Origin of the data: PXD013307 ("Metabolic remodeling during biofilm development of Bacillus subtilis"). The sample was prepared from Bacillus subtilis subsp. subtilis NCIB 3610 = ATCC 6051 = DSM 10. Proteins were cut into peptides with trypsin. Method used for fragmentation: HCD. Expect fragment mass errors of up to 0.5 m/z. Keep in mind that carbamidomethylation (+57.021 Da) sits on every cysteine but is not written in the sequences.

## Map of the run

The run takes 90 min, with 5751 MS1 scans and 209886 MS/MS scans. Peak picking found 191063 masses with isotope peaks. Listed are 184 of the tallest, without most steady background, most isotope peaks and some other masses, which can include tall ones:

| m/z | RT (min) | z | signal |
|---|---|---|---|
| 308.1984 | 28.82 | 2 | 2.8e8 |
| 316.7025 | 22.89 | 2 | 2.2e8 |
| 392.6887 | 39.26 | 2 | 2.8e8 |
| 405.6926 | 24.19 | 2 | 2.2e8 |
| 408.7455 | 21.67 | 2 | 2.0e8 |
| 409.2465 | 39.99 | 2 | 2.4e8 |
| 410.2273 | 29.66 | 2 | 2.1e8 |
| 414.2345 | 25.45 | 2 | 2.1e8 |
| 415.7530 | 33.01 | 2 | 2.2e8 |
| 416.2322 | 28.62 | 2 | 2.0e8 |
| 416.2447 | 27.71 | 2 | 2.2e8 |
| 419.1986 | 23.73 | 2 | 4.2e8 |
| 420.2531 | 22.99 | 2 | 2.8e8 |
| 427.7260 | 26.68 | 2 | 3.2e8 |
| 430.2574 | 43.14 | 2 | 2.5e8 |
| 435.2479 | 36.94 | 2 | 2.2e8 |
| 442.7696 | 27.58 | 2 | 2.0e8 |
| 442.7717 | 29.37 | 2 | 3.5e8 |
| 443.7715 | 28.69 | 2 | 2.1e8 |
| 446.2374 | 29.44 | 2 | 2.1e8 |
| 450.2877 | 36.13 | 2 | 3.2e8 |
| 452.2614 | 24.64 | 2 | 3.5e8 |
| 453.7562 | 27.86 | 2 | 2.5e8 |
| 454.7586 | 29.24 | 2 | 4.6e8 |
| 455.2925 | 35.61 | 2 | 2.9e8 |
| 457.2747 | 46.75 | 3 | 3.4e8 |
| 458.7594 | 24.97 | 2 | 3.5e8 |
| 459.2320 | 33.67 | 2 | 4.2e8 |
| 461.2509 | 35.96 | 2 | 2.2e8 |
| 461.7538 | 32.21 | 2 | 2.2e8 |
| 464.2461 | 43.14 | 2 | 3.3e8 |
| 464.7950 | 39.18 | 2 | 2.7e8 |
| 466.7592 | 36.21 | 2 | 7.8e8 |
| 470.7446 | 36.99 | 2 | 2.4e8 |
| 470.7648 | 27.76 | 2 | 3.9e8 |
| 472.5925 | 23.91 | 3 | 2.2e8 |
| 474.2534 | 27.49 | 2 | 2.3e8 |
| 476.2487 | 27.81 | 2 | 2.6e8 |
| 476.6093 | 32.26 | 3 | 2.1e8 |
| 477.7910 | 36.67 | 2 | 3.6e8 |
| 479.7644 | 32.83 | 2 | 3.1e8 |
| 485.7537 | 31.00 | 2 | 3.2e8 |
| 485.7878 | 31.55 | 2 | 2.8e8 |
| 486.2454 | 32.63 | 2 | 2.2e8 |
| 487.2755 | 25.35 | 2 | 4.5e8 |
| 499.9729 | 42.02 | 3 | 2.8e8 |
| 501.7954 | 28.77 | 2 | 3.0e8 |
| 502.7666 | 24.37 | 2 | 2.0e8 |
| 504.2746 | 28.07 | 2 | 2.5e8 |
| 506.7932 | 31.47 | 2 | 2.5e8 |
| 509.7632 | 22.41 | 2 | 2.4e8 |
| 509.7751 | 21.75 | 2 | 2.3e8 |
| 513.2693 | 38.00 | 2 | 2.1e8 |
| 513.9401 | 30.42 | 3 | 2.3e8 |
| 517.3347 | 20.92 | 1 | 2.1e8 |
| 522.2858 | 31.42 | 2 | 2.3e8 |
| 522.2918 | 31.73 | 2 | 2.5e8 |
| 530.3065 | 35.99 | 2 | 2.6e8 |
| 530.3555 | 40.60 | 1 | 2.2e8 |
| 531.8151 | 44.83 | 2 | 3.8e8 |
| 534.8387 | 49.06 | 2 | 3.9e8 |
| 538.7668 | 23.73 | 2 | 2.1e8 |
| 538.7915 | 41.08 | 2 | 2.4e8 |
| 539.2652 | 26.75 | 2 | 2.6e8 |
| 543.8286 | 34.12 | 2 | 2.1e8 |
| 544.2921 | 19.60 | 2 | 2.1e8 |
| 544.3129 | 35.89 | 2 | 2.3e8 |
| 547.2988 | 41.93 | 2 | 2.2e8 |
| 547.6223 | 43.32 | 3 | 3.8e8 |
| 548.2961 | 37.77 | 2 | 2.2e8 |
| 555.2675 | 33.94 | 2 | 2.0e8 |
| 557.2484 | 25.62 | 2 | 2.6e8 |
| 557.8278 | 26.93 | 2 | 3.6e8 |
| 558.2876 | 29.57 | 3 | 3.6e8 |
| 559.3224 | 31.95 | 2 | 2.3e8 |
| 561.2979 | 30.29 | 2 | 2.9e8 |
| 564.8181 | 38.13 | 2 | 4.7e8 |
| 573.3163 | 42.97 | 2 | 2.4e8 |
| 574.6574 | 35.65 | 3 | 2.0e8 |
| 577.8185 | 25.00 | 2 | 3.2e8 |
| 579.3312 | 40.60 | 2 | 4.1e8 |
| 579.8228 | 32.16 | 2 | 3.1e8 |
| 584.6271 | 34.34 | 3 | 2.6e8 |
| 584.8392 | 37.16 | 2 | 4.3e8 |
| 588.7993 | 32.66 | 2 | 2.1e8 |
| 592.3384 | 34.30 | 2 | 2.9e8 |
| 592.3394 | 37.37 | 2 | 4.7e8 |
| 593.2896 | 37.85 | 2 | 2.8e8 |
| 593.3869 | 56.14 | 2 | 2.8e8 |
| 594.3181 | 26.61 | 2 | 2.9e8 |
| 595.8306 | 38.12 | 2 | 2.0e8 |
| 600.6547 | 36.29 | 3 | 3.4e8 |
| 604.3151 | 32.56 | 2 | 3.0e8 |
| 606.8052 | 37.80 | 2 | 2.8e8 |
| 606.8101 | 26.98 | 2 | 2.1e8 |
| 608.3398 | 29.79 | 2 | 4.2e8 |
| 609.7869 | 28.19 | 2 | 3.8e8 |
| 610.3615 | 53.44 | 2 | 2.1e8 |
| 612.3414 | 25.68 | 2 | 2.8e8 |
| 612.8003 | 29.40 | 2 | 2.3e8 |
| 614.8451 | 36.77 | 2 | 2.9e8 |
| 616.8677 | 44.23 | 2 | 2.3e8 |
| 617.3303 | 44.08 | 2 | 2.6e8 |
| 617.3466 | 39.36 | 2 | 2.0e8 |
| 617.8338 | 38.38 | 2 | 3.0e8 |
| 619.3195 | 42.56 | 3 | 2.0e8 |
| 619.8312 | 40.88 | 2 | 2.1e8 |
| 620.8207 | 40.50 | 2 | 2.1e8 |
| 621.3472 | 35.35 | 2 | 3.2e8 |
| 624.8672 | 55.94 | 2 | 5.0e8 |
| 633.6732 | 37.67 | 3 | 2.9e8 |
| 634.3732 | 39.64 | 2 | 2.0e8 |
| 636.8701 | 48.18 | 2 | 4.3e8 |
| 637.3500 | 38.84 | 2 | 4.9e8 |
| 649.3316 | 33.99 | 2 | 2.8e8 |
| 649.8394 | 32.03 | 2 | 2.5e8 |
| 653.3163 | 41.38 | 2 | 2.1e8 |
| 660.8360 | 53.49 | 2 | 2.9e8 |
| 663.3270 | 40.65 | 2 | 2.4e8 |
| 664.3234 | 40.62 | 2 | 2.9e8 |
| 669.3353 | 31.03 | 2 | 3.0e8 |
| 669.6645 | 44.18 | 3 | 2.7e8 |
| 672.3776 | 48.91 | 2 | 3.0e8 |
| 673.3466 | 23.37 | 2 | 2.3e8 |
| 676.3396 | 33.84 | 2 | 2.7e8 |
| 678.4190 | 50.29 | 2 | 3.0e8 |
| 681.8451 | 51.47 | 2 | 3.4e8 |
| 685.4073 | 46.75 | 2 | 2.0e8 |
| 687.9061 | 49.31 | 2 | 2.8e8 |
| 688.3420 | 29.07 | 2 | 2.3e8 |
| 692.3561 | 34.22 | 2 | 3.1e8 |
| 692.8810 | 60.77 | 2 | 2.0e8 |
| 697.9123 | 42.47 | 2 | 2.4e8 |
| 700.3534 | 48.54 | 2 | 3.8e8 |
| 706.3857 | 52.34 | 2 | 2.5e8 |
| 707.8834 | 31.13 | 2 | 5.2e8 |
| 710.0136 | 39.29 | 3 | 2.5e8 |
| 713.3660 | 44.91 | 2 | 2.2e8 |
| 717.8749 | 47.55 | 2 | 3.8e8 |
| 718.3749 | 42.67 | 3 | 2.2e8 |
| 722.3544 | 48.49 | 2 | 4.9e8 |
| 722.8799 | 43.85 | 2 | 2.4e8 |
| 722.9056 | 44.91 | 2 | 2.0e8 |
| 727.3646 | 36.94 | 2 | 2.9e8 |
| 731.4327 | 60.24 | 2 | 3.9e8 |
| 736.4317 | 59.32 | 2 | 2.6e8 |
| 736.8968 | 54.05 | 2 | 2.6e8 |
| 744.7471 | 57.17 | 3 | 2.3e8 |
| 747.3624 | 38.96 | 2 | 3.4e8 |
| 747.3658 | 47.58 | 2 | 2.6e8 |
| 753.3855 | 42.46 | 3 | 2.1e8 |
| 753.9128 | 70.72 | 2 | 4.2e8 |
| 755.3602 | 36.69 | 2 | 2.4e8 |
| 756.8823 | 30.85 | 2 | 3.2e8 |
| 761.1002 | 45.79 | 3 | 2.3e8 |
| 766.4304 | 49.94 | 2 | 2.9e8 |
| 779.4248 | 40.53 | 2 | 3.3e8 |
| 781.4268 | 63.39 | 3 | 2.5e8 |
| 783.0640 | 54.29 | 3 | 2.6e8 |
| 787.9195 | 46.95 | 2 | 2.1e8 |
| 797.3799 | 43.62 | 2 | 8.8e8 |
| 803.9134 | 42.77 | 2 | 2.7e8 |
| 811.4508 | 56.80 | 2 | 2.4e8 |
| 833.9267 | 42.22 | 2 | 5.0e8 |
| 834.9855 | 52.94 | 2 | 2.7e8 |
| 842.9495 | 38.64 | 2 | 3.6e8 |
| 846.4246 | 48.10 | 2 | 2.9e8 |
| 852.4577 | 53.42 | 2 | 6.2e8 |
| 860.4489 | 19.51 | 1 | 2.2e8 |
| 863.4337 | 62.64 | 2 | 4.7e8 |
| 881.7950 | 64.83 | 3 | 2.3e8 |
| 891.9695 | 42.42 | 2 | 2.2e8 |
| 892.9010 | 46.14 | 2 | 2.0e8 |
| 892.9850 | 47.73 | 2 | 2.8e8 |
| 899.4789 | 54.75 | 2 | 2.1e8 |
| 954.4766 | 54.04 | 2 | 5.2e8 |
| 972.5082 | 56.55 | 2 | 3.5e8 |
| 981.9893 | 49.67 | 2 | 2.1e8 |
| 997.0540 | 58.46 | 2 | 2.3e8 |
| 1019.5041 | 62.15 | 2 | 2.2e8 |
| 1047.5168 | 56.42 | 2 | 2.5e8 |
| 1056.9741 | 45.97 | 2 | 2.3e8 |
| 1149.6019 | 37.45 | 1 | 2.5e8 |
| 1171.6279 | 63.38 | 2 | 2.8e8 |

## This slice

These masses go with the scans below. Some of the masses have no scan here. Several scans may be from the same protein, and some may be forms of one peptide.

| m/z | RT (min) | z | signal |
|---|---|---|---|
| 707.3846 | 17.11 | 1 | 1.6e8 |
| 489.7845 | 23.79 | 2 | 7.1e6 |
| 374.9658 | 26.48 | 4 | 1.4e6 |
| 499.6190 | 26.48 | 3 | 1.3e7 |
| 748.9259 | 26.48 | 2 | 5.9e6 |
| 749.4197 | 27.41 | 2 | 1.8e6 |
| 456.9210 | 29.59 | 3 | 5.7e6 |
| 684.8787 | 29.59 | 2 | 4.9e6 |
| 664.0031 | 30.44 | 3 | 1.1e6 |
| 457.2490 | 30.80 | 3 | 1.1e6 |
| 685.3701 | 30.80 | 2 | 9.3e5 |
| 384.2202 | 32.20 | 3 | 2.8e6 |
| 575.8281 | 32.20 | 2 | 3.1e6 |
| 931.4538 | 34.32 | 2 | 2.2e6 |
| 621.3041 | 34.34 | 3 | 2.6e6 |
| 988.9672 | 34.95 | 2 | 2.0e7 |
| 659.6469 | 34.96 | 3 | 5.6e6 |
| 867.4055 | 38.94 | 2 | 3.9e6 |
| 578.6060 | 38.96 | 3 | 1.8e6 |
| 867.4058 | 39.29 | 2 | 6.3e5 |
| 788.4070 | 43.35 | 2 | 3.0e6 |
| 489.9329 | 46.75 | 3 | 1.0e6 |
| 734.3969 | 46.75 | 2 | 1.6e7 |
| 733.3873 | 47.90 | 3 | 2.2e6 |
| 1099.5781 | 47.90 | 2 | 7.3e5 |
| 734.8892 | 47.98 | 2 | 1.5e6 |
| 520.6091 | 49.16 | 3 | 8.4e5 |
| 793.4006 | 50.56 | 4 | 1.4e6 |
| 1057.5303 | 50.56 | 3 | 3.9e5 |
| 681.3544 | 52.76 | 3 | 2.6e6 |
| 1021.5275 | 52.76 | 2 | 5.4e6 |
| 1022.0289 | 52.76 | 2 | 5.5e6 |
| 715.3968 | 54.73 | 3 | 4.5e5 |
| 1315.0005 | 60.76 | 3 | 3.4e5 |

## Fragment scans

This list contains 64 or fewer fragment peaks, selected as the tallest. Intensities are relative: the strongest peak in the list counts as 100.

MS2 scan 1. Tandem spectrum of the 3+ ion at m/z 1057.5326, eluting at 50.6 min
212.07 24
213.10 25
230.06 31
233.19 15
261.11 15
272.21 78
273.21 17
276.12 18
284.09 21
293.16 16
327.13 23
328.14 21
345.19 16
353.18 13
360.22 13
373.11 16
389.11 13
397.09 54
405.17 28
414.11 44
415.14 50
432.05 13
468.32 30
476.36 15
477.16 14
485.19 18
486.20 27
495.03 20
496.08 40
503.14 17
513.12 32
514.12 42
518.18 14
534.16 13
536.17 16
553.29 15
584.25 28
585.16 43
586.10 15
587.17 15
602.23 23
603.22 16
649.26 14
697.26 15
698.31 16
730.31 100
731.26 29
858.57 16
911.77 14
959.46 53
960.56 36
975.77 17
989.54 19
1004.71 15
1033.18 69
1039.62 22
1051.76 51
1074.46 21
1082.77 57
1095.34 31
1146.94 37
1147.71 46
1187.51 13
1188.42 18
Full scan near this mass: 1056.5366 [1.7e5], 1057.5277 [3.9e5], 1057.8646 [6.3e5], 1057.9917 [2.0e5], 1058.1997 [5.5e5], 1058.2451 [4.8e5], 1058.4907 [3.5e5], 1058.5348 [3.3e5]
Identified fragments: 405.17 = y3, 534.16 = y4, 730.31 = y6, 858.57 = y7, 959.46 = y8, 1074.46 = y9, 1004.71 = y17++, 1033.18 = y18++, 1082.77 = y19++, 1146.94 = y20++, 230.06 = b2, 345.19 = b3, 432.05 = b4, 602.23 = b6, 212.07 = b2-H2O, 213.10 = b2-NH3, 327.13 = b3-H2O, 414.11 = b4-H2O, 415.14 = b4-NH3, 513.12 = b5-H2O, 584.25 = b6-H2O, 697.26 = b7-H2O, 698.31 = b7-NH3, 1051.76 = p-H2O+++, 731.26 = y6 iso1, 960.56 = y8 iso1
Possible sequences:
1) QTDSVALYEVGSVFLTKEEDTKPVETER (prob. 99%)
Source protein: Phenylalanine--tRNA ligase beta subunit (pheT, P17922)

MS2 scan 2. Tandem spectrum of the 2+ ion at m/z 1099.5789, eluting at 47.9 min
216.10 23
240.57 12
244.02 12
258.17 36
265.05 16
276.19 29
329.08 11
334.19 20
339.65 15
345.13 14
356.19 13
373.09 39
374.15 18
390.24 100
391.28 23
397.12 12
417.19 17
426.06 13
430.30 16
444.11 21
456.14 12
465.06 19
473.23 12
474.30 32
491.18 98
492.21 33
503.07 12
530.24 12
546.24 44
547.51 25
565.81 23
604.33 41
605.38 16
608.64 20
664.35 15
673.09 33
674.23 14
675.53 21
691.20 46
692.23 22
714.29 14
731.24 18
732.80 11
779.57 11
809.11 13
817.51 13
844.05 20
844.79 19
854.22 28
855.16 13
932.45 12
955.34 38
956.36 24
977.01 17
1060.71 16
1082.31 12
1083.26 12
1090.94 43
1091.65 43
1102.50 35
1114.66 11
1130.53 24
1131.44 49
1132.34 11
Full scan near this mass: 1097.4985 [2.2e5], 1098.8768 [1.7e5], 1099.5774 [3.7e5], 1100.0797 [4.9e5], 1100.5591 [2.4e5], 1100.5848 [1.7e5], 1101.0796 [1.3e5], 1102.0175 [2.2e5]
Identified fragments: 390.24 = y3, 491.18 = y4, 604.33 = y5, 691.20 = y6, 854.22 = y7, 955.34 = y8, 417.19 = b3, 546.24 = b4, 731.24 = b7, 1130.53 = b11, 673.09 = b13++, 473.23 = y4-H2O, 714.29 = b7-NH3, 276.19 = y2 or a2, 1090.94 = p-H2O++, 391.28 = y3 iso1, 492.21 = y4 iso1, 605.38 = y5 iso1, 692.23 = y6 iso1, 855.16 = y7 iso1, 956.36 = y8 iso1
Possible sequences:
1) RFLEGAGLSQAITYSLTNEK (prob. 99%)
Source protein: Phenylalanine--tRNA ligase beta subunit (pheT, P17922)

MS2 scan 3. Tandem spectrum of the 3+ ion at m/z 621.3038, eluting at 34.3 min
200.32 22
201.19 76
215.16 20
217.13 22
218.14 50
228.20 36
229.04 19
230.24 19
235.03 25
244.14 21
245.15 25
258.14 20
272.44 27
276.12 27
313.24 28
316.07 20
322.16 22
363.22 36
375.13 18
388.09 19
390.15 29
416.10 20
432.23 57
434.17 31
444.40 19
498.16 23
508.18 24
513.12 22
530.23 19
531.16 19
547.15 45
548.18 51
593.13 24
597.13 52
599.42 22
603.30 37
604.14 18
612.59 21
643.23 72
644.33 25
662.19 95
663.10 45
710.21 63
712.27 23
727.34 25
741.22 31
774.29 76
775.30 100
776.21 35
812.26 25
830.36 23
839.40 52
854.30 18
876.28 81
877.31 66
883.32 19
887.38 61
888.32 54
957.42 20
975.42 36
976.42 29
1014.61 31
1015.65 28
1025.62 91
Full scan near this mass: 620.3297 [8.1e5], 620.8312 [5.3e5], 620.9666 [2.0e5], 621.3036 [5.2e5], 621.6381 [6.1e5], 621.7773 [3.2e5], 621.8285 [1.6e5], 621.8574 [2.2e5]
Identified fragments: 432.23 = y3, 547.15 = y4, 662.19 = y5, 775.30 = y6, 876.28 = y7, 975.42 = y8, 643.23 = b6, 322.16 = b6++, 774.29 = b7, 887.38 = b8, 444.40 = b8++, 957.42 = y8-H2O, 388.09 = y6++ or b7++, 644.33 = b6 iso1, 663.10 = y5 iso1, 776.21 = y6 iso1
Possible sequences:
1) KAAENEMIVTLDDQER (prob. 99%)
Source protein: Phenylalanine--tRNA ligase beta subunit (pheT, P17922)

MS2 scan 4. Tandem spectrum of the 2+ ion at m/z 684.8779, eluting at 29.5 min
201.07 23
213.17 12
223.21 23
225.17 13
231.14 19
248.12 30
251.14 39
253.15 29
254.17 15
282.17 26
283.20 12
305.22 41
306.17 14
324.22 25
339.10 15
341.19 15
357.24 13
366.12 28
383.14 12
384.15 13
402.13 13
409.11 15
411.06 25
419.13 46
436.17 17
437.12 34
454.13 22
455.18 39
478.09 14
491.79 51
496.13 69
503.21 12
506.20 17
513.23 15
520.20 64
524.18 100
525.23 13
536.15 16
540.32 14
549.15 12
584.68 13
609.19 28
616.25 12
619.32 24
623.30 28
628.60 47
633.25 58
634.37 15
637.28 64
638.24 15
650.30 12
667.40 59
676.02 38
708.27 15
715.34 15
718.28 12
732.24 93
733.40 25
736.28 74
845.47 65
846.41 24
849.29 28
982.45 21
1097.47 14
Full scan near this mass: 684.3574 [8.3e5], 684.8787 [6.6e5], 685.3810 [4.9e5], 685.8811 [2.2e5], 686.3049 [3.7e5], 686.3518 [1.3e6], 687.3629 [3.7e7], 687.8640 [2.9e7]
Identified fragments: 248.12 = y2, 305.22 = y3, 419.13 = y4, 520.20 = y5, 633.25 = y6, 732.24 = y7, 845.47 = y8, 982.45 = y9, 491.79 = y9++, 1097.47 = y10, 628.60 = y12++, 201.07 = b2, 524.18 = b5, 637.28 = b6, 736.28 = b7, 849.29 = b8, 402.13 = y4-NH3, 503.21 = y5-NH3, 616.25 = y6-NH3, 715.34 = y7-NH3, 506.20 = b5-H2O, 718.28 = b7-H2O, 619.32 = b6-H2O or y12-H2O++, 676.02 = p-H2O++, 525.23 = b5 iso1, 634.37 = y6 iso1, 638.24 = b6 iso1, 733.40 = y7 iso1, 846.41 = y8 iso1
Possible sequences:
1) LSADHLVITNGTK (prob. 99%)
Source protein: Phenylalanine--tRNA ligase beta subunit (pheT, P17922)

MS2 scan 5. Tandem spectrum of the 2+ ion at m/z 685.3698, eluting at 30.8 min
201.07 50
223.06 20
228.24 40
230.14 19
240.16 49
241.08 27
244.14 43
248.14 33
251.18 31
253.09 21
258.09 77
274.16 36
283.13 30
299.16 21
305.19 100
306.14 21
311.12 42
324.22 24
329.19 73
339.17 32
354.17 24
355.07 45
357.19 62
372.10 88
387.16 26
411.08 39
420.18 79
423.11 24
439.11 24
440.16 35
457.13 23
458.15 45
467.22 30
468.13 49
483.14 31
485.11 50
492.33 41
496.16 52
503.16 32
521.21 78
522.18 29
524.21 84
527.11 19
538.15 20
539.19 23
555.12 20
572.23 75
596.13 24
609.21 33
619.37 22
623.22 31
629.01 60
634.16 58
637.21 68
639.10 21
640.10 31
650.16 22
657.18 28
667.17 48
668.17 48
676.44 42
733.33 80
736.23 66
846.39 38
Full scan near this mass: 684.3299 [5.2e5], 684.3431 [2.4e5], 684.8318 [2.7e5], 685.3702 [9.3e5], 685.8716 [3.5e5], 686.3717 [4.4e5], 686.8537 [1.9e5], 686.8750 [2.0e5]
Relative to scan 4, this peptide measures about 0.98 Da heavier. Recurring here: scan 4's b2, b5, b6, y2, y3 and y12++.
Identified fragments: 248.14 = y2, 305.19 = y3, 420.18 = y4, 521.21 = y5, 634.16 = y6, 733.33 = y7, 846.39 = y8, 492.33 = y9++, 629.01 = y12++, 201.07 = b2, 387.16 = b4, 524.21 = b5, 637.21 = b6, 230.14 = y2-H2O, 619.37 = b6-H2O, 244.14 = a3, 676.44 = p-H2O++, 522.18 = y5 iso1
Possible sequences:
1) LSADHLVITN[Deamidated]GTK (prob. 95%)
Source protein: Phenylalanine--tRNA ligase beta subunit (pheT, P17922)

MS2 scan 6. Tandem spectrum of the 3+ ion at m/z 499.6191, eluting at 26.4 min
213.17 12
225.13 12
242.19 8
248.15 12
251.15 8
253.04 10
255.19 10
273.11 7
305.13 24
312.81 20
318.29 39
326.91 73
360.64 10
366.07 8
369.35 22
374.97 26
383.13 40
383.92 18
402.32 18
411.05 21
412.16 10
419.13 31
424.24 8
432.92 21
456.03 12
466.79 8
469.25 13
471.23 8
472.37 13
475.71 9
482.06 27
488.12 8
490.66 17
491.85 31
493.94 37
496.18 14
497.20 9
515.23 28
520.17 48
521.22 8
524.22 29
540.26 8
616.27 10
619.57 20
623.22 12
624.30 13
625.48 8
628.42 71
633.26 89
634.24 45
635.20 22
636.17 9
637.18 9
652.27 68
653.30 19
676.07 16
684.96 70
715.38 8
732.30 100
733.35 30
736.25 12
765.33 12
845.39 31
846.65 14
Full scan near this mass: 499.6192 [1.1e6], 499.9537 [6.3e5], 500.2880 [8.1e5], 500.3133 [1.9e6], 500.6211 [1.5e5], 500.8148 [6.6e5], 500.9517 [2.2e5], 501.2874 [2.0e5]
Relative to scan 4, this peptide measures about 128.09 Da heavier. Recurring here: scan 4's y3, y4, y5, y6, y7, y8, y9++ and y12++. Shifted by that mass: that scan's b5 to 652.27 (b6 here), b6 to 765.33 (b7 here).
Identified fragments: 248.15 = y2, 305.13 = y3, 419.13 = y4, 520.17 = y5, 633.26 = y6, 732.30 = y7, 845.39 = y8, 491.85 = y9++, 628.42 = y12++, 684.96 = y13++, 242.19 = b2, 515.23 = b5, 652.27 = b6, 765.33 = b7, 383.13 = b7++, 432.92 = b8++, 715.38 = y7-NH3, 624.30 = a6, 326.91 = b6++ or b9+++, 616.27 = y6-NH3 or b12-H2O++, 676.07 = b13++ or y13-H2O++, 521.22 = y5 iso1, 634.24 = y6 iso1, 653.30 = b6 iso1, 733.35 = y7 iso1
Possible sequences:
1) KLSADHLVITNGTK (prob. 99%)
Source protein: Phenylalanine--tRNA ligase beta subunit (pheT, P17922)

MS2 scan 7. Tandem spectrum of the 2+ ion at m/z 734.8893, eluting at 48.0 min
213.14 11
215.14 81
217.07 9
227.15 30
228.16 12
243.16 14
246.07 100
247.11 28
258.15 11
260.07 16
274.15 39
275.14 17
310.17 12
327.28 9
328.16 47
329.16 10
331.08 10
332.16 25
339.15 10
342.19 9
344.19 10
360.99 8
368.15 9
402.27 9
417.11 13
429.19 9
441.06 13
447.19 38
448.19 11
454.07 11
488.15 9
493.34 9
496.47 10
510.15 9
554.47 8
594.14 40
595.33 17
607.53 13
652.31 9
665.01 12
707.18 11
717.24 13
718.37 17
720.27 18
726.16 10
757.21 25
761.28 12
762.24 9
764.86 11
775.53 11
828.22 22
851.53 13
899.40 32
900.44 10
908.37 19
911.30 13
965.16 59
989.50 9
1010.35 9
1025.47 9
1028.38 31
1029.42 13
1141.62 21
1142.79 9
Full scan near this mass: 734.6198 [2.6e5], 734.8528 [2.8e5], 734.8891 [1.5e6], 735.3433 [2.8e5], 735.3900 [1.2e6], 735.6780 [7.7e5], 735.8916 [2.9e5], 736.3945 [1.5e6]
Identified fragments: 275.14 = y2, 332.16 = y3, 447.19 = y4, 594.14 = y5, 757.21 = y6, 828.22 = y7, 899.40 = y8, 1028.38 = y9, 1141.62 = y10, 215.14 = b2, 328.16 = b3, 429.19 = y4-H2O, 310.17 = b3-H2O, 448.19 = y4 iso1, 595.33 = y5 iso1, 900.44 = y8 iso1, 1029.42 = y9 iso1, 1142.79 = y10 iso1
Possible sequences:
1) TILLEAAYFN[Deamidated]GQK (prob. 98%)
Source protein: Phenylalanine--tRNA ligase beta subunit (pheT, P17922)

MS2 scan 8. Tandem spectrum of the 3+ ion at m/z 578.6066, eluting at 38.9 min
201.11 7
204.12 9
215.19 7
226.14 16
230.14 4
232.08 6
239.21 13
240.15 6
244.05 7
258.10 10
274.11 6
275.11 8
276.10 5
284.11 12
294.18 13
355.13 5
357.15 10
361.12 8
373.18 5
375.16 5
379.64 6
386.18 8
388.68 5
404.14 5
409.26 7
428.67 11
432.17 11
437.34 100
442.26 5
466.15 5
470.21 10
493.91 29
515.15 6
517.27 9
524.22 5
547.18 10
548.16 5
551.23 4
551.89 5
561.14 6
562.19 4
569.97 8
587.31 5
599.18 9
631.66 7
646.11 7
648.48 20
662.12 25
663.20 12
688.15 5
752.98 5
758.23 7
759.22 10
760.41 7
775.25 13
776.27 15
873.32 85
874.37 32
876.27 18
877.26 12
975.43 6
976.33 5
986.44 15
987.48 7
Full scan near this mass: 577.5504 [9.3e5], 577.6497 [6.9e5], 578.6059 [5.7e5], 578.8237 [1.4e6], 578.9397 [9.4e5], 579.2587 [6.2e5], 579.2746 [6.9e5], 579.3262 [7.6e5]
Compared with scan 3, the neutral mass is about 128.09 Da lighter. Shared peaks include scan 3's y3, y4, y5, y6, y7 and y8. Moved by the same mass, divided by the ion's charge: that scan's b6 to 515.15 (b5 here), b6++ to 258.10 (b5++ here), b7 to 646.11 (b6 here), b8 to 759.22 (b7 here).
Identified fragments: 432.17 = y3, 547.18 = y4, 274.11 = y4++, 662.12 = y5, 775.25 = y6, 876.27 = y7, 975.43 = y8, 386.18 = b4, 515.15 = b5, 258.10 = b5++, 646.11 = b6, 759.22 = b7, 758.23 = y6-NH3, 244.05 = a3, 548.16 = y4 iso1, 663.20 = y5 iso1, 877.26 = y7 iso1
Possible sequences:
1) AAENEMIVTLDDQER (prob. 90%)
Source protein: Phenylalanine--tRNA ligase beta subunit (pheT, P17922)

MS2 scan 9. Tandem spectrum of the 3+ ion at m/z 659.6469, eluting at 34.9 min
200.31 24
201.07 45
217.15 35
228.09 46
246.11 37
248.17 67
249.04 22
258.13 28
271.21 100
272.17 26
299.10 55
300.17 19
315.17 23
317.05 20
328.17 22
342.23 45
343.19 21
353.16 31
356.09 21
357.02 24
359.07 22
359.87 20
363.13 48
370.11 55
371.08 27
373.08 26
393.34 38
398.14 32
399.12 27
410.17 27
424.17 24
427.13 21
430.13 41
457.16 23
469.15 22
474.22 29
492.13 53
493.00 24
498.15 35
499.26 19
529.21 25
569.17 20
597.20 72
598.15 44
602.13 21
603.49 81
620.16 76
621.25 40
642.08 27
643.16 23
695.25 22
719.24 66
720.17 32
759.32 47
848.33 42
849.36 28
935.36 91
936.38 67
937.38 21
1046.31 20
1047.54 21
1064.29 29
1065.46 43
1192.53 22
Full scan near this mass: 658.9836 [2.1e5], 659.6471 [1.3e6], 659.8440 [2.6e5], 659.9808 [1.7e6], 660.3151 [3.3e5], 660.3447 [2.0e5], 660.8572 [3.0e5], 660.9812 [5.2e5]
Identified fragments: 248.17 = y2, 363.13 = y3, 492.13 = y4, 620.16 = y5, 719.24 = y6, 848.33 = y7, 935.36 = y8, 1064.29 = y9, 1192.53 = y11, 370.11 = b4, 498.15 = b6, 597.20 = b7, 457.16 = b11++, 474.22 = y4-H2O, 602.13 = y5-H2O, 1046.31 = y9-H2O, 424.17 = b5-NH3, 493.00 = y4 iso1, 621.25 = y5 iso1, 720.17 = y6 iso1, 849.36 = y7 iso1, 936.38 = y8 iso1
Possible sequences:
1) AQAVAGVMGGAESEVQEDTK (prob. 99%)
Source protein: Phenylalanine--tRNA ligase beta subunit (pheT, P17922)

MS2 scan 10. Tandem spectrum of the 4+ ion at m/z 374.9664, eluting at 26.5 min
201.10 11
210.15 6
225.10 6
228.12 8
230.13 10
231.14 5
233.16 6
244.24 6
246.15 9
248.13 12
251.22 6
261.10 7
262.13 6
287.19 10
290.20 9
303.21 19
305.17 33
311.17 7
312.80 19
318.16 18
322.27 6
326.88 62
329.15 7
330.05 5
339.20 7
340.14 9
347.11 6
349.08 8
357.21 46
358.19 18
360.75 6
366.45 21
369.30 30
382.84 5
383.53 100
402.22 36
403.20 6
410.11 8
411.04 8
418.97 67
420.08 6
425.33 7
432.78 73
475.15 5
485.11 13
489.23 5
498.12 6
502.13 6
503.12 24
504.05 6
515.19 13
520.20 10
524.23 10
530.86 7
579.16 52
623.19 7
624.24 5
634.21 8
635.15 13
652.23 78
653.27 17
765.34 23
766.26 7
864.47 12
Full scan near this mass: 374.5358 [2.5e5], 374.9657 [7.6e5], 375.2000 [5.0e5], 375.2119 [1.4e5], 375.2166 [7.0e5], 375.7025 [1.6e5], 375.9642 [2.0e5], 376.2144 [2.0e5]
The same neutral mass as scan 6, at another charge and at about the same time. The peaks in common include scan 6's b5, b6, b7, b7++, b8++, y2, y3 and y5.
Identified fragments: 248.13 = y2, 305.17 = y3, 520.20 = y5, 329.15 = b3, 515.19 = b5, 652.23 = b6, 765.34 = b7, 383.53 = b7++, 864.47 = b8, 432.78 = b8++, 489.23 = b9++, 230.13 = y2-H2O, 287.19 = y3-H2O, 503.12 = y5-NH3, 225.10 = b2-NH3, 311.17 = b3-H2O, 634.21 = b6-H2O, 635.15 = b6-NH3, 201.10 = b4++ or y4-H2O++, 326.88 = b6++ or b9+++, 366.45 = y7++ or y10+++, 504.05 = y5-NH3 iso1, 653.27 = b6 iso1, 766.26 = b7 iso1
Possible sequences:
1) KLSADHLVITNGTK (prob. 99%)
Source protein: Phenylalanine--tRNA ligase beta subunit (pheT, P17922)

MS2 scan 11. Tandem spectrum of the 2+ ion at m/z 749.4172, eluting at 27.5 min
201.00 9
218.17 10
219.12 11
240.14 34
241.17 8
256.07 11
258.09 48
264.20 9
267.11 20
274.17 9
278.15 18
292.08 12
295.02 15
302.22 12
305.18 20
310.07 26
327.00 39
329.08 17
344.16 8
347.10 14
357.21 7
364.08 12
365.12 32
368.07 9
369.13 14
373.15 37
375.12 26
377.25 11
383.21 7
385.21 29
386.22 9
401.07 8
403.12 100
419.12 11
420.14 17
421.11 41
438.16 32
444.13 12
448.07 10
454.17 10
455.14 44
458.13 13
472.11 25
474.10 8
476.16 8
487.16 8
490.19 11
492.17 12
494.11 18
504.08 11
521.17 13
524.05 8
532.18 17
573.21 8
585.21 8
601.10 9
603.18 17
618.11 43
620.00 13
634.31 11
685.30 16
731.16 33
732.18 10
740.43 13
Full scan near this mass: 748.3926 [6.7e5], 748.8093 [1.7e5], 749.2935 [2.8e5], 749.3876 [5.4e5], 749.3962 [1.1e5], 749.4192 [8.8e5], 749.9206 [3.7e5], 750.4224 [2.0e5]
Identified fragments: 305.18 = y3, 420.14 = y4, 521.17 = y5, 585.21 = y11++, 329.08 = b3, 383.21 = b4-NH3, 487.16 = a5, 634.31 = y6 or b6-H2O, 740.43 = p-H2O++
Possible sequences:
1) KLSADHLVITN[Deamidated]GTK (prob. 50%)
Source protein: Phenylalanine--tRNA ligase beta subunit (pheT, P17922), if the peptide is right

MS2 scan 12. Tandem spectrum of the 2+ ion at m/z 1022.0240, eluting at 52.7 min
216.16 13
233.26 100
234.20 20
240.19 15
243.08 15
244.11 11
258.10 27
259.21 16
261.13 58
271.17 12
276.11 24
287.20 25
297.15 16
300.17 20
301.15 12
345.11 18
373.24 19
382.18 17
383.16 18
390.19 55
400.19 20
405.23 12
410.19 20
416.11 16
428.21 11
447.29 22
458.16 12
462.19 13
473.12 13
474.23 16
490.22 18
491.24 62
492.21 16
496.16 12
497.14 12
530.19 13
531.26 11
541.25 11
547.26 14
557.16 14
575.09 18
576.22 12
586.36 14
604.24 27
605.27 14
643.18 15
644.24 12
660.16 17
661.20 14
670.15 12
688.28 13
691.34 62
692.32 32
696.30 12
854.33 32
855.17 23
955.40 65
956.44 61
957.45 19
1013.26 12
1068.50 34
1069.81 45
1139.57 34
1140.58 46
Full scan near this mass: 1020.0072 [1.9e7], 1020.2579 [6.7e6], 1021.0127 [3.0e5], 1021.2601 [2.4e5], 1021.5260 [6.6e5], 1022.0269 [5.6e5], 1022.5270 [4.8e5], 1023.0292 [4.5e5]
Identified fragments: 276.11 = y2, 491.24 = y4, 604.24 = y5, 691.34 = y6, 854.33 = y7, 955.40 = y8, 1068.50 = y9, 1139.57 = y10, 261.13 = b2, 447.29 = b4, 688.28 = b7, 258.10 = y2-H2O, 474.23 = y4-NH3, 243.08 = b2-H2O, 557.16 = b6-H2O, 233.26 = a2, 490.22 = a5, 547.26 = a6, 390.19 = y3 or b3, 492.21 = y4 iso1, 605.27 = y5 iso1, 692.32 = y6 iso1, 855.17 = y7 iso1
Possible sequences:
1) FLEGAGLSQAITYSLTNEK with an M+1 precursor (prob. 75%)
2) FLEGAGLSQ[Deamidated]AITYSLTNEK (prob. 10%)
Either deamidation, or the instrument picked a heavier isotope.
Source protein: Phenylalanine--tRNA ligase beta subunit (pheT, P17922)

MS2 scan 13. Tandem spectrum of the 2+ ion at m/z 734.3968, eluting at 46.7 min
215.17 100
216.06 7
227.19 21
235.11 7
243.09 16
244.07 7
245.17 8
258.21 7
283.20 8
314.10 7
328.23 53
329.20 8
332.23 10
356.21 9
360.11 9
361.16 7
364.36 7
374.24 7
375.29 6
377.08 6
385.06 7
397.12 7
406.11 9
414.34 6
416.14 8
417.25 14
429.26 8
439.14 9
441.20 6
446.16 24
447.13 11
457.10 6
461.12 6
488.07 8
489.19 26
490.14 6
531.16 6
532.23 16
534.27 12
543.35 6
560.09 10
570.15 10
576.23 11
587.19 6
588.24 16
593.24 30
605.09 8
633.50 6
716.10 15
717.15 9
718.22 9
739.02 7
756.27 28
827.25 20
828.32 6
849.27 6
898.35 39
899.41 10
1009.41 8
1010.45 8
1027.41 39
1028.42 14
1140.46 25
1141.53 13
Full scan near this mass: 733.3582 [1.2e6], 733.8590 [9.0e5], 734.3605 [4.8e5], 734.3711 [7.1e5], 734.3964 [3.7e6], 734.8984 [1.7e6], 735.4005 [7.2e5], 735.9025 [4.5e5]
Relative to scan 7, this peptide measures about 0.99 Da lighter. The peaks in common include scan 7's b2, b3 and y3.
Identified fragments: 332.23 = y3, 446.16 = y4, 593.24 = y5, 756.27 = y6, 827.25 = y7, 414.34 = y7++, 898.35 = y8, 1027.41 = y9, 1140.46 = y10, 215.17 = b2, 328.23 = b3, 441.20 = b4, 570.15 = b5, 314.10 = y3-H2O, 576.23 = y5-NH3, 1009.41 = y9-H2O, 1010.45 = y9-NH3, 828.32 = y7 iso1, 899.41 = y8 iso1, 1028.42 = y9 iso1, 1141.53 = y10 iso1
Possible sequences:
1) TILLEAAYFNGQK (prob. 99%)
Source protein: Phenylalanine--tRNA ligase beta subunit (pheT, P17922)

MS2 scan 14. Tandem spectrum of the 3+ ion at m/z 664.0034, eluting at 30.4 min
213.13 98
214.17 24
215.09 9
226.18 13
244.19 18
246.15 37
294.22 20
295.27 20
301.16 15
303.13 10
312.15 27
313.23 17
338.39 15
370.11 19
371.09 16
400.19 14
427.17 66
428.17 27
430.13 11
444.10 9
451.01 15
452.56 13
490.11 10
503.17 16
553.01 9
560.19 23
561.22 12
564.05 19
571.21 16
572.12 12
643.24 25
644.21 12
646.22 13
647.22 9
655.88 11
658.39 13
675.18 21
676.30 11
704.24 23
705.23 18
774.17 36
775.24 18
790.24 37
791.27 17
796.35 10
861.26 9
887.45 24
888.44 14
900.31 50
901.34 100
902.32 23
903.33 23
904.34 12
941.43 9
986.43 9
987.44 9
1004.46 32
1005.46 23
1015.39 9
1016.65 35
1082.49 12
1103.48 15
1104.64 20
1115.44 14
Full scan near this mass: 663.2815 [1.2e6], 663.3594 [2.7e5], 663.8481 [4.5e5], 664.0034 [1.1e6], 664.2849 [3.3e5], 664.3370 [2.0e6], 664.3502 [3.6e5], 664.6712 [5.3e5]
Against scan 3, the neutral mass is about 128.10 Da heavier. Shared peaks include scan 3's b6, b7 and b8++. Shifted by that mass: that scan's y3 to 560.19 (y4 here), y4 to 675.18 (y5 here), y5 to 790.24 (y6 here), y6 to 903.33 (y7 here), y7 to 1004.46 (y8 here).
Identified fragments: 303.13 = y2, 560.19 = y4, 675.18 = y5, 790.24 = y6, 903.33 = y7, 1004.46 = y8, 503.17 = y8++, 1103.48 = y9, 400.19 = b4, 643.24 = b6, 774.17 = b7, 444.10 = b8++, 986.43 = b9, 658.39 = b12++, 644.21 = b6 iso1, 676.30 = y5 iso1, 775.24 = b7 iso1, 791.27 = y6 iso1, 904.34 = y7 iso1, 1005.46 = y8 iso1
Possible sequences:
1) KAAENEMIVTLDDQERK (prob. 99%)
Source protein: Phenylalanine--tRNA ligase beta subunit (pheT, P17922)

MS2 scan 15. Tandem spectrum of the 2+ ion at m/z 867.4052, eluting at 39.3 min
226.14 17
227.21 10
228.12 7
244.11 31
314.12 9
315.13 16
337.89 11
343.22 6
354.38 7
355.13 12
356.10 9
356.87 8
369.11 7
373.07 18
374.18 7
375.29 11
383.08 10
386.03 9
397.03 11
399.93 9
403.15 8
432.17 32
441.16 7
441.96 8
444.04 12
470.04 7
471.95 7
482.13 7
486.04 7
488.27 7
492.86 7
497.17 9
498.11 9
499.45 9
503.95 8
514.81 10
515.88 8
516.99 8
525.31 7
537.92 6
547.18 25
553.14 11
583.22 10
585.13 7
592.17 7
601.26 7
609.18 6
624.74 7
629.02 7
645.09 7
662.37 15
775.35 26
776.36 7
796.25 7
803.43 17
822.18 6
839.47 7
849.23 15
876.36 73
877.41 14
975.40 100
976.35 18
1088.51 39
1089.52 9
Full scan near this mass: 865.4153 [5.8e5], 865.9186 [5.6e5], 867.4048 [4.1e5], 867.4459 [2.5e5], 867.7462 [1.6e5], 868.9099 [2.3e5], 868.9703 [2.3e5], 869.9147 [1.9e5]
Same neutral mass as scan 8, in a different charge state and at about the same time. The peaks in common include that scan's b4, y3, y4, y5, y6, y7 and y8.
Identified fragments: 432.17 = y3, 547.18 = y4, 662.37 = y5, 775.35 = y6, 876.36 = y7, 975.40 = y8, 488.27 = y8++, 1088.51 = y9, 796.25 = y13++, 386.03 = b4, 601.26 = y10-H2O++, 369.11 = b4-NH3, 497.17 = b5-H2O, 244.11 = a3, 776.36 = y6 iso1, 877.41 = y7 iso1, 976.35 = y8 iso1, 1089.52 = y9 iso1
Possible sequences:
1) AAENEMIVTLDDQER (prob. 99%)
Source protein: Phenylalanine--tRNA ligase beta subunit (pheT, P17922)

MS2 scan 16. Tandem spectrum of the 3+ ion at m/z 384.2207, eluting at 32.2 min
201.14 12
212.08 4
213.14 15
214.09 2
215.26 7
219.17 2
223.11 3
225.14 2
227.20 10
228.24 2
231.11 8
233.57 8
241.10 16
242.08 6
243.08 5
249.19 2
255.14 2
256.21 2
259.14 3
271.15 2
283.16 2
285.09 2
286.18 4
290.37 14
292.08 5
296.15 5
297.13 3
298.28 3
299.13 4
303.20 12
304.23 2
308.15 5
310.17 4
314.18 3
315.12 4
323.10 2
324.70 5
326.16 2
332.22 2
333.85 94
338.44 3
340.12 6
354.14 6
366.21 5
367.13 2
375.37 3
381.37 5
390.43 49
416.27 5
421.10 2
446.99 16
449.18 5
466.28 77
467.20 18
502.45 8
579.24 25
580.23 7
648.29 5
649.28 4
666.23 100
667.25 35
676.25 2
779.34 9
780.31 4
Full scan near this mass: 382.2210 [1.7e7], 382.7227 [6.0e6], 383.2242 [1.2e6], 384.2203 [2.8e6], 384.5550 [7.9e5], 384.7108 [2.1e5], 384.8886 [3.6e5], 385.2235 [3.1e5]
Identified fragments: 303.20 = y2, 466.28 = y3, 233.57 = y3++, 579.24 = y4, 290.37 = y4++, 666.23 = y5, 333.85 = y5++, 779.34 = y6, 390.43 = y6++, 446.99 = y7++, 259.14 = b2, 502.45 = y8-H2O++, 241.10 = b2-H2O, 231.11 = a2, 467.20 = y3 iso1, 580.23 = y4 iso1, 667.25 = y5 iso1, 780.31 = y6 iso1
Possible sequences:
1) EELISIYKR (prob. 99%)
Source protein: Phenylalanine--tRNA ligase beta subunit (pheT, P17922)

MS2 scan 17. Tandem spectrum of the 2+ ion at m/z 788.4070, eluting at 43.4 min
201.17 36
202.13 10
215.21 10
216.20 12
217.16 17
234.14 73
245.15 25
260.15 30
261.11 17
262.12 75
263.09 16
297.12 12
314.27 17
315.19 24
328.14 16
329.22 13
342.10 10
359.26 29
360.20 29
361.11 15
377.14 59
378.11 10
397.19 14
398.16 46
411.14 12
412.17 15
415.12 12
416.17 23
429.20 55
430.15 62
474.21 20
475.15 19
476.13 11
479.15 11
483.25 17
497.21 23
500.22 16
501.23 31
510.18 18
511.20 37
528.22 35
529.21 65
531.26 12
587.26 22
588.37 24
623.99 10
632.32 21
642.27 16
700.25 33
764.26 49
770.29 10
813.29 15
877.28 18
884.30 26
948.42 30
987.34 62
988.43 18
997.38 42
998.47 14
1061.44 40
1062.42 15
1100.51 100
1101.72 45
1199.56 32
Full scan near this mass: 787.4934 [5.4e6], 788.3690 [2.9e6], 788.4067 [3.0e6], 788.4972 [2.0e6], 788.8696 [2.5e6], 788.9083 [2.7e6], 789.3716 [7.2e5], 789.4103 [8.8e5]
Identified fragments: 764.26 = y6, 877.28 = y7, 948.42 = y8, 1061.44 = y9, 531.26 = y9++, 201.17 = b2, 315.19 = b3, 416.17 = b4, 415.12 = y3-H2O, 297.12 = b3-H2O, 398.16 = b4-H2O, 497.21 = b5-H2O, 1062.42 = y9 iso1
Possible sequences:
1) SLNTVLALPM[Oxidation]SEER (prob. 99%)
Source protein: Phenylalanine--tRNA ligase beta subunit (pheT, P17922)

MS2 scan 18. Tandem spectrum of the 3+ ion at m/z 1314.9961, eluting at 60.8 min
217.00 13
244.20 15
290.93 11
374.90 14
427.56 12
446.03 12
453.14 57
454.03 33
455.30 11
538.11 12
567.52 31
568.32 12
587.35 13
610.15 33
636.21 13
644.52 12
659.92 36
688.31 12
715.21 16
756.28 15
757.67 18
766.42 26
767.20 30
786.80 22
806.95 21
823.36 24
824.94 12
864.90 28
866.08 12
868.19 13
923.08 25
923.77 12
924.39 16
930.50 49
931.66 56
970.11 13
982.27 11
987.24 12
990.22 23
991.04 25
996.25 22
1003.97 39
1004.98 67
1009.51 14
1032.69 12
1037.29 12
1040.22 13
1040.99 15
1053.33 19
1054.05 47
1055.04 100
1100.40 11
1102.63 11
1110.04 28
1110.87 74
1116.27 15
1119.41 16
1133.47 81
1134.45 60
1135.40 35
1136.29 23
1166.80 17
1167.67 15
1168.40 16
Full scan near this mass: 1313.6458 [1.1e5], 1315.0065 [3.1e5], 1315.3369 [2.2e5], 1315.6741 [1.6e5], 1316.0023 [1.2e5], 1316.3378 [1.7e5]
Identified fragments: 453.14 = y3, 715.21 = y5, 923.08 = y7, 1133.47 = y9, 756.28 = b7, 990.22 = b9, 610.15 = b11++, 766.42 = b14++, 930.50 = b17++, 1003.97 = b18++, 1053.33 = b19++, 1110.04 = b20++, 1166.80 = b21++, 1116.27 = y9-NH3, 217.00 = a2, 1134.45 = y9 iso1
Possible sequences:
1) LMNAGIRPHNNVVDITNFVLLEYGQPLHAFDYDR with an M+1 precursor (prob. 35%)
2) LMNAGIRPHNNVVDITNFVLLEYGQ[Deamidated]PLHAFDYDR (prob. 25%)
3) LMNAGIRPHNN[Deamidated]VVDITNFVLLEYGQPLHAFDYDR (prob. 5%)
Source protein: Phenylalanine--tRNA ligase beta subunit (pheT, P17922), if the peptide is right

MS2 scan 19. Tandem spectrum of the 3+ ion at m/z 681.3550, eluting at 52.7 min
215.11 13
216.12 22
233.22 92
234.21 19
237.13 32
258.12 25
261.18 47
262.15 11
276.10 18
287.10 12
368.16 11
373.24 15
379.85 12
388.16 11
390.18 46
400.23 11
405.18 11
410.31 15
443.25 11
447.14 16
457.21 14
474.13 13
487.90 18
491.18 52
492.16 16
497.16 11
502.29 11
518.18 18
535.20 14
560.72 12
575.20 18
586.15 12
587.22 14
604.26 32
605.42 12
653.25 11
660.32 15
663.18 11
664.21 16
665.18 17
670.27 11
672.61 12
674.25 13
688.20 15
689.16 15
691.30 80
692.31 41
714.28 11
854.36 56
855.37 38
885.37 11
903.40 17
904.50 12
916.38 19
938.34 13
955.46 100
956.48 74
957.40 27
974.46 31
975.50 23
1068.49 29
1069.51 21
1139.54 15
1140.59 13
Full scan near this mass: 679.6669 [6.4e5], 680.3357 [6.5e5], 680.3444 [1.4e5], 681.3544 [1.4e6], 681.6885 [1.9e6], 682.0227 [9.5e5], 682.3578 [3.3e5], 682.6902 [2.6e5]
Against scan 2, this peptide measures about 156.10 Da lighter. Recurring here: scan 2's y4, y5, y6, y7 and y8. Moved by the same mass: scan 2's b3 to 261.18 (b2 here), b7 to 575.20 (b6 here), b11 to 974.46 (b10 here).
Identified fragments: 276.10 = y2, 491.18 = y4, 604.26 = y5, 691.30 = y6, 854.36 = y7, 955.46 = y8, 1068.49 = y9, 1139.54 = y10, 261.18 = b2, 447.14 = b4, 518.18 = b5, 575.20 = b6, 903.40 = b9, 974.46 = b10, 487.90 = b10++, 258.12 = y2-H2O, 474.13 = y4-NH3, 587.22 = y5-NH3, 674.25 = y6-NH3, 938.34 = y8-NH3, 670.27 = b7-H2O, 885.37 = b9-H2O, 443.25 = b9-H2O++, 233.22 = a2, 660.32 = a7, 390.18 = y3 or b3, 535.20 = y9++ or b11-H2O++, 492.16 = y4 iso1, 605.42 = y5 iso1, 692.31 = y6 iso1, 855.37 = y7 iso1, 904.50 = b9 iso1, 956.48 = y8 iso1, 975.50 = b10 iso1, 1140.59 = y10 iso1
Possible sequences:
1) FLEGAGLSQAITYSLTNEK (prob. 99%)
Source protein: Phenylalanine--tRNA ligase beta subunit (pheT, P17922)

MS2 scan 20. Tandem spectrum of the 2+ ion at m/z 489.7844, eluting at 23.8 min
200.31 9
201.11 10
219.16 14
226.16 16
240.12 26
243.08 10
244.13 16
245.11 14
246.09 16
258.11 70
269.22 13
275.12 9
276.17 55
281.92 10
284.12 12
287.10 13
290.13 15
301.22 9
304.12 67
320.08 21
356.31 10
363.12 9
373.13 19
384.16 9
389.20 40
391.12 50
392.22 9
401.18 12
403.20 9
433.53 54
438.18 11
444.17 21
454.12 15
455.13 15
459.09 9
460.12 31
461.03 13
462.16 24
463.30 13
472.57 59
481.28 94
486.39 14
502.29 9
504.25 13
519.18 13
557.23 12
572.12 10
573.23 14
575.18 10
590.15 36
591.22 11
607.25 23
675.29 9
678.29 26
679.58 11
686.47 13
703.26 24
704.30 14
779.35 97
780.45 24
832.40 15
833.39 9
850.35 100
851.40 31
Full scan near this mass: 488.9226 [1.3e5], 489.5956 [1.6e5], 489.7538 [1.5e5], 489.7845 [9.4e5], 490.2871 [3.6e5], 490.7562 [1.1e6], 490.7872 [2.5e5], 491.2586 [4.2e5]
Identified fragments: 276.17 = y2, 389.20 = y3, 460.12 = y4, 607.25 = y5, 304.12 = y5++, 678.29 = y6, 779.35 = y7, 850.35 = y8, 301.22 = b3, 519.18 = b5, 590.15 = b6, 703.26 = b7, 832.40 = b8, 284.12 = b3-NH3, 573.23 = b6-NH3, 591.22 = b6 iso1, 704.30 = b7 iso1, 780.45 = y7 iso1, 851.40 = y8 iso1
Possible sequences:
1) KATAFAIEK (prob. 99%)
Source protein: Phenylalanine--tRNA ligase beta subunit (pheT, P17922)

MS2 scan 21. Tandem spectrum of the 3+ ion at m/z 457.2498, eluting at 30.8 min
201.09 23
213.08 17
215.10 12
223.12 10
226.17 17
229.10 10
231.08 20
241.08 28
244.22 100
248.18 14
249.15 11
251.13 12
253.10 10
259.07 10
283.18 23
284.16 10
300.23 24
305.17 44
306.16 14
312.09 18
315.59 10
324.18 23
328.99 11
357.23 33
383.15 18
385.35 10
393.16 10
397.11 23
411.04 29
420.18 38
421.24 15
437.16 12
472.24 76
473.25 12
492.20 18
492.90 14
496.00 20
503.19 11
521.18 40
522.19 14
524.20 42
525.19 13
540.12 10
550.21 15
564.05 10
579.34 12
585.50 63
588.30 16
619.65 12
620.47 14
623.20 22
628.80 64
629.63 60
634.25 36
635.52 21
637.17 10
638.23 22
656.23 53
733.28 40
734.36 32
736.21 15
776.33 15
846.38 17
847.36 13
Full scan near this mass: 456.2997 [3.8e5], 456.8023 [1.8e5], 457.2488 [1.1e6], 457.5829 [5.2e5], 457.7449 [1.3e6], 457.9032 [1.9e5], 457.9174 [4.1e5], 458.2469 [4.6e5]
Same neutral mass as scan 5, in a different charge state and at about the same time. Shared peaks include scan 5's y3, y4, y5, y6, y7, y8, y9++ and y12++.
Identified fragments: 248.18 = y2, 305.17 = y3, 420.18 = y4, 521.18 = y5, 634.25 = y6, 733.28 = y7, 846.38 = y8, 492.20 = y9++, 550.21 = y10++, 585.50 = y11++, 628.80 = y12++, 201.09 = b2, 524.20 = b5, 231.08 = y2-NH3, 503.19 = y5-H2O, 244.22 = a3, 522.19 = y5 iso1, 525.19 = b5 iso1
Possible sequences:
1) LSADHLVITN[Deamidated]GTK (prob. 98%)
Source protein: Phenylalanine--tRNA ligase beta subunit (pheT, P17922)

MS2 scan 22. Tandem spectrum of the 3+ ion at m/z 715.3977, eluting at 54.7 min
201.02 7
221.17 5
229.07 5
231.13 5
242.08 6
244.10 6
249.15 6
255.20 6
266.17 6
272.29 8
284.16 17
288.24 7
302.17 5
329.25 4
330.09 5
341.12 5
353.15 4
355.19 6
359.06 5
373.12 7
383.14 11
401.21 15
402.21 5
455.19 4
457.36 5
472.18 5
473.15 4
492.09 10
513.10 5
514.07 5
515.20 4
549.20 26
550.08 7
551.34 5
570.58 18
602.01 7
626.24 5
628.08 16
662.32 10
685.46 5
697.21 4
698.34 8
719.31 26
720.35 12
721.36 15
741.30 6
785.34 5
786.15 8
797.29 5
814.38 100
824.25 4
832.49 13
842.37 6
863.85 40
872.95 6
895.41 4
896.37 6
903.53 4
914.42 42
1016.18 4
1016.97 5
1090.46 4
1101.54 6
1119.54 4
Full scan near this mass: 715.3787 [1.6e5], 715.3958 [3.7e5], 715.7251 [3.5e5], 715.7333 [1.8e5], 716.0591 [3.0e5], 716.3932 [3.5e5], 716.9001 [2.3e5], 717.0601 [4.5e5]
Identified fragments: 814.38 = y7, 570.58 = y10++, 628.08 = y11++, 685.46 = y12++, 721.36 = y13++, 914.42 = y17++, 1016.18 = y19++, 401.21 = b4-H2O or y3-NH3, 863.85 = y16++ or b17++
Possible sequences:
1) LGFTVGEADDLLVVTVPSRR (prob. 99%)
Source protein: Phenylalanine--tRNA ligase beta subunit (pheT, P17922)

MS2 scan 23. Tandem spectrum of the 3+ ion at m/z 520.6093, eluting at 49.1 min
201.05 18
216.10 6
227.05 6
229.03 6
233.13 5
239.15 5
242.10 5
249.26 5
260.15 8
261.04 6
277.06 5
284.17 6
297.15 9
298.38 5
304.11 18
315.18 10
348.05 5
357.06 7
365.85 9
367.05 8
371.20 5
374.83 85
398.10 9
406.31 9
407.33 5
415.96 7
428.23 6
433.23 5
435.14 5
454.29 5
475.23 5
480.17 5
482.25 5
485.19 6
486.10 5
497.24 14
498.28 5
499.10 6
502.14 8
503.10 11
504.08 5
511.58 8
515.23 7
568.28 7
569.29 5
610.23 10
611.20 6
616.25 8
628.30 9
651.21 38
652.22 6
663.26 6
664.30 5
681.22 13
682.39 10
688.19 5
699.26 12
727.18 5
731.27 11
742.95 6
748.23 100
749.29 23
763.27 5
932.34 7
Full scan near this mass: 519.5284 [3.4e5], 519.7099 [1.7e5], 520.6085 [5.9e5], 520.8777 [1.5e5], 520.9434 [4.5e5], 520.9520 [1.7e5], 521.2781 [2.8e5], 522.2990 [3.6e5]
Relative to scan 17, this peptide measures about 15.99 Da lighter. Recurring here: scan 17's b2 and b3. Moved by the same mass: scan 17's y6 to 748.23, y8 to 932.34.
Identified fragments: 304.11 = y2, 433.23 = y3, 651.21 = y5, 748.23 = y6, 374.83 = y6++, 932.34 = y8, 201.05 = b2, 315.18 = b3, 515.23 = b5, 628.30 = b6, 699.26 = b7, 502.14 = y4-H2O, 503.10 = y4-NH3, 731.27 = y6-NH3, 297.15 = b3-H2O, 398.10 = b4-H2O, 497.24 = b5-H2O, 610.23 = b6-H2O, 652.22 = y5 iso1, 749.29 = y6 iso1
Possible sequences:
1) SLNTVLALPMSEER (prob. 99%)
Source protein: Phenylalanine--tRNA ligase beta subunit (pheT, P17922)

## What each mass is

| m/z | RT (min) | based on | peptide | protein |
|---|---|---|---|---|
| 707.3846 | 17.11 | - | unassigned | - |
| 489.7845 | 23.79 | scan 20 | KATAFAIEK | pheT |
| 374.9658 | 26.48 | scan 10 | KLSADHLVITNGTK | pheT |
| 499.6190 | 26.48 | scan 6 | KLSADHLVITNGTK | pheT |
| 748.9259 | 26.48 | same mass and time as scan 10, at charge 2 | KLSADHLVITNGTK | pheT |
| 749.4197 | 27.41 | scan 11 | KLSADHLVITN[Deamidated]GTK (only a guess) | pheT, if the peptide is right |
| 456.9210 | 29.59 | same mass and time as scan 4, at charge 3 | LSADHLVITNGTK | pheT |
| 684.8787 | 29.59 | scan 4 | LSADHLVITNGTK | pheT |
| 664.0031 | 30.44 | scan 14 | KAAENEMIVTLDDQERK | pheT |
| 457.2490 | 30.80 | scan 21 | LSADHLVITN[Deamidated]GTK | pheT |
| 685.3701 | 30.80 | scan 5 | LSADHLVITN[Deamidated]GTK | pheT |
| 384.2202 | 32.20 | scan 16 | EELISIYKR | pheT |
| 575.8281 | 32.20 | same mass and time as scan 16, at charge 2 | EELISIYKR | pheT |
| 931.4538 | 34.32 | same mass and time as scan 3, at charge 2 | KAAENEMIVTLDDQER | pheT |
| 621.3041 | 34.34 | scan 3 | KAAENEMIVTLDDQER | pheT |
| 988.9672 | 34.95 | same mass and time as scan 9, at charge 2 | AQAVAGVMGGAESEVQEDTK | pheT |
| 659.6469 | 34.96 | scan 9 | AQAVAGVMGGAESEVQEDTK | pheT |
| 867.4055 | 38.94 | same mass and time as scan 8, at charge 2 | AAENEMIVTLDDQER | pheT |
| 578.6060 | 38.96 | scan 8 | AAENEMIVTLDDQER | pheT |
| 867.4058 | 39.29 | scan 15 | AAENEMIVTLDDQER | pheT |
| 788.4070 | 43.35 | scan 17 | SLNTVLALPM[Oxidation]SEER | pheT |
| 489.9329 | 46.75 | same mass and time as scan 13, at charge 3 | TILLEAAYFNGQK | pheT |
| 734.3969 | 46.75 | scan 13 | TILLEAAYFNGQK | pheT |
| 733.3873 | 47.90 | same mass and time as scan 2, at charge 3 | RFLEGAGLSQAITYSLTNEK | pheT |
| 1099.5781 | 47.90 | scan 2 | RFLEGAGLSQAITYSLTNEK | pheT |
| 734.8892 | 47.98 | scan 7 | TILLEAAYFN[Deamidated]GQK | pheT |
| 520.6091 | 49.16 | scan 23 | SLNTVLALPMSEER | pheT |
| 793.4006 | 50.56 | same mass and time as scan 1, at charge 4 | QTDSVALYEVGSVFLTKEEDTKPVETER | pheT |
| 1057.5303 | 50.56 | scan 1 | QTDSVALYEVGSVFLTKEEDTKPVETER | pheT |
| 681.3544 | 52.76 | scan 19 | FLEGAGLSQAITYSLTNEK | pheT |
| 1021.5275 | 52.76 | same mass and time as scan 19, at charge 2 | FLEGAGLSQAITYSLTNEK | pheT |
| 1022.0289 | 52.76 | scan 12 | FLEGAGLSQAITYSLTNEK with an M+1 precursor (uncertain) | pheT |
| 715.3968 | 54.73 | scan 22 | LGFTVGEADDLLVVTVPSRR | pheT |
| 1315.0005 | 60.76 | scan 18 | LMNAGIRPHNNVVDITNFVLLEYGQPLHAFDYDR with an M+1 precursor (only a guess) | pheT, if the peptide is right |

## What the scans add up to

- Scans 1, 2, 3, 4, 5, 6, 7, 8, 9, 10, 12, 13, 14, 15, 16, 17, 19, 20, 21, 22 and 23: 14 peptides of Phenylalanine--tRNA ligase beta subunit (pheT, P17922). These scans cover residues 289-351, 432-460, 508-550 and 572-599 of its 804 residues. Scans 11 and 18 may belong here too.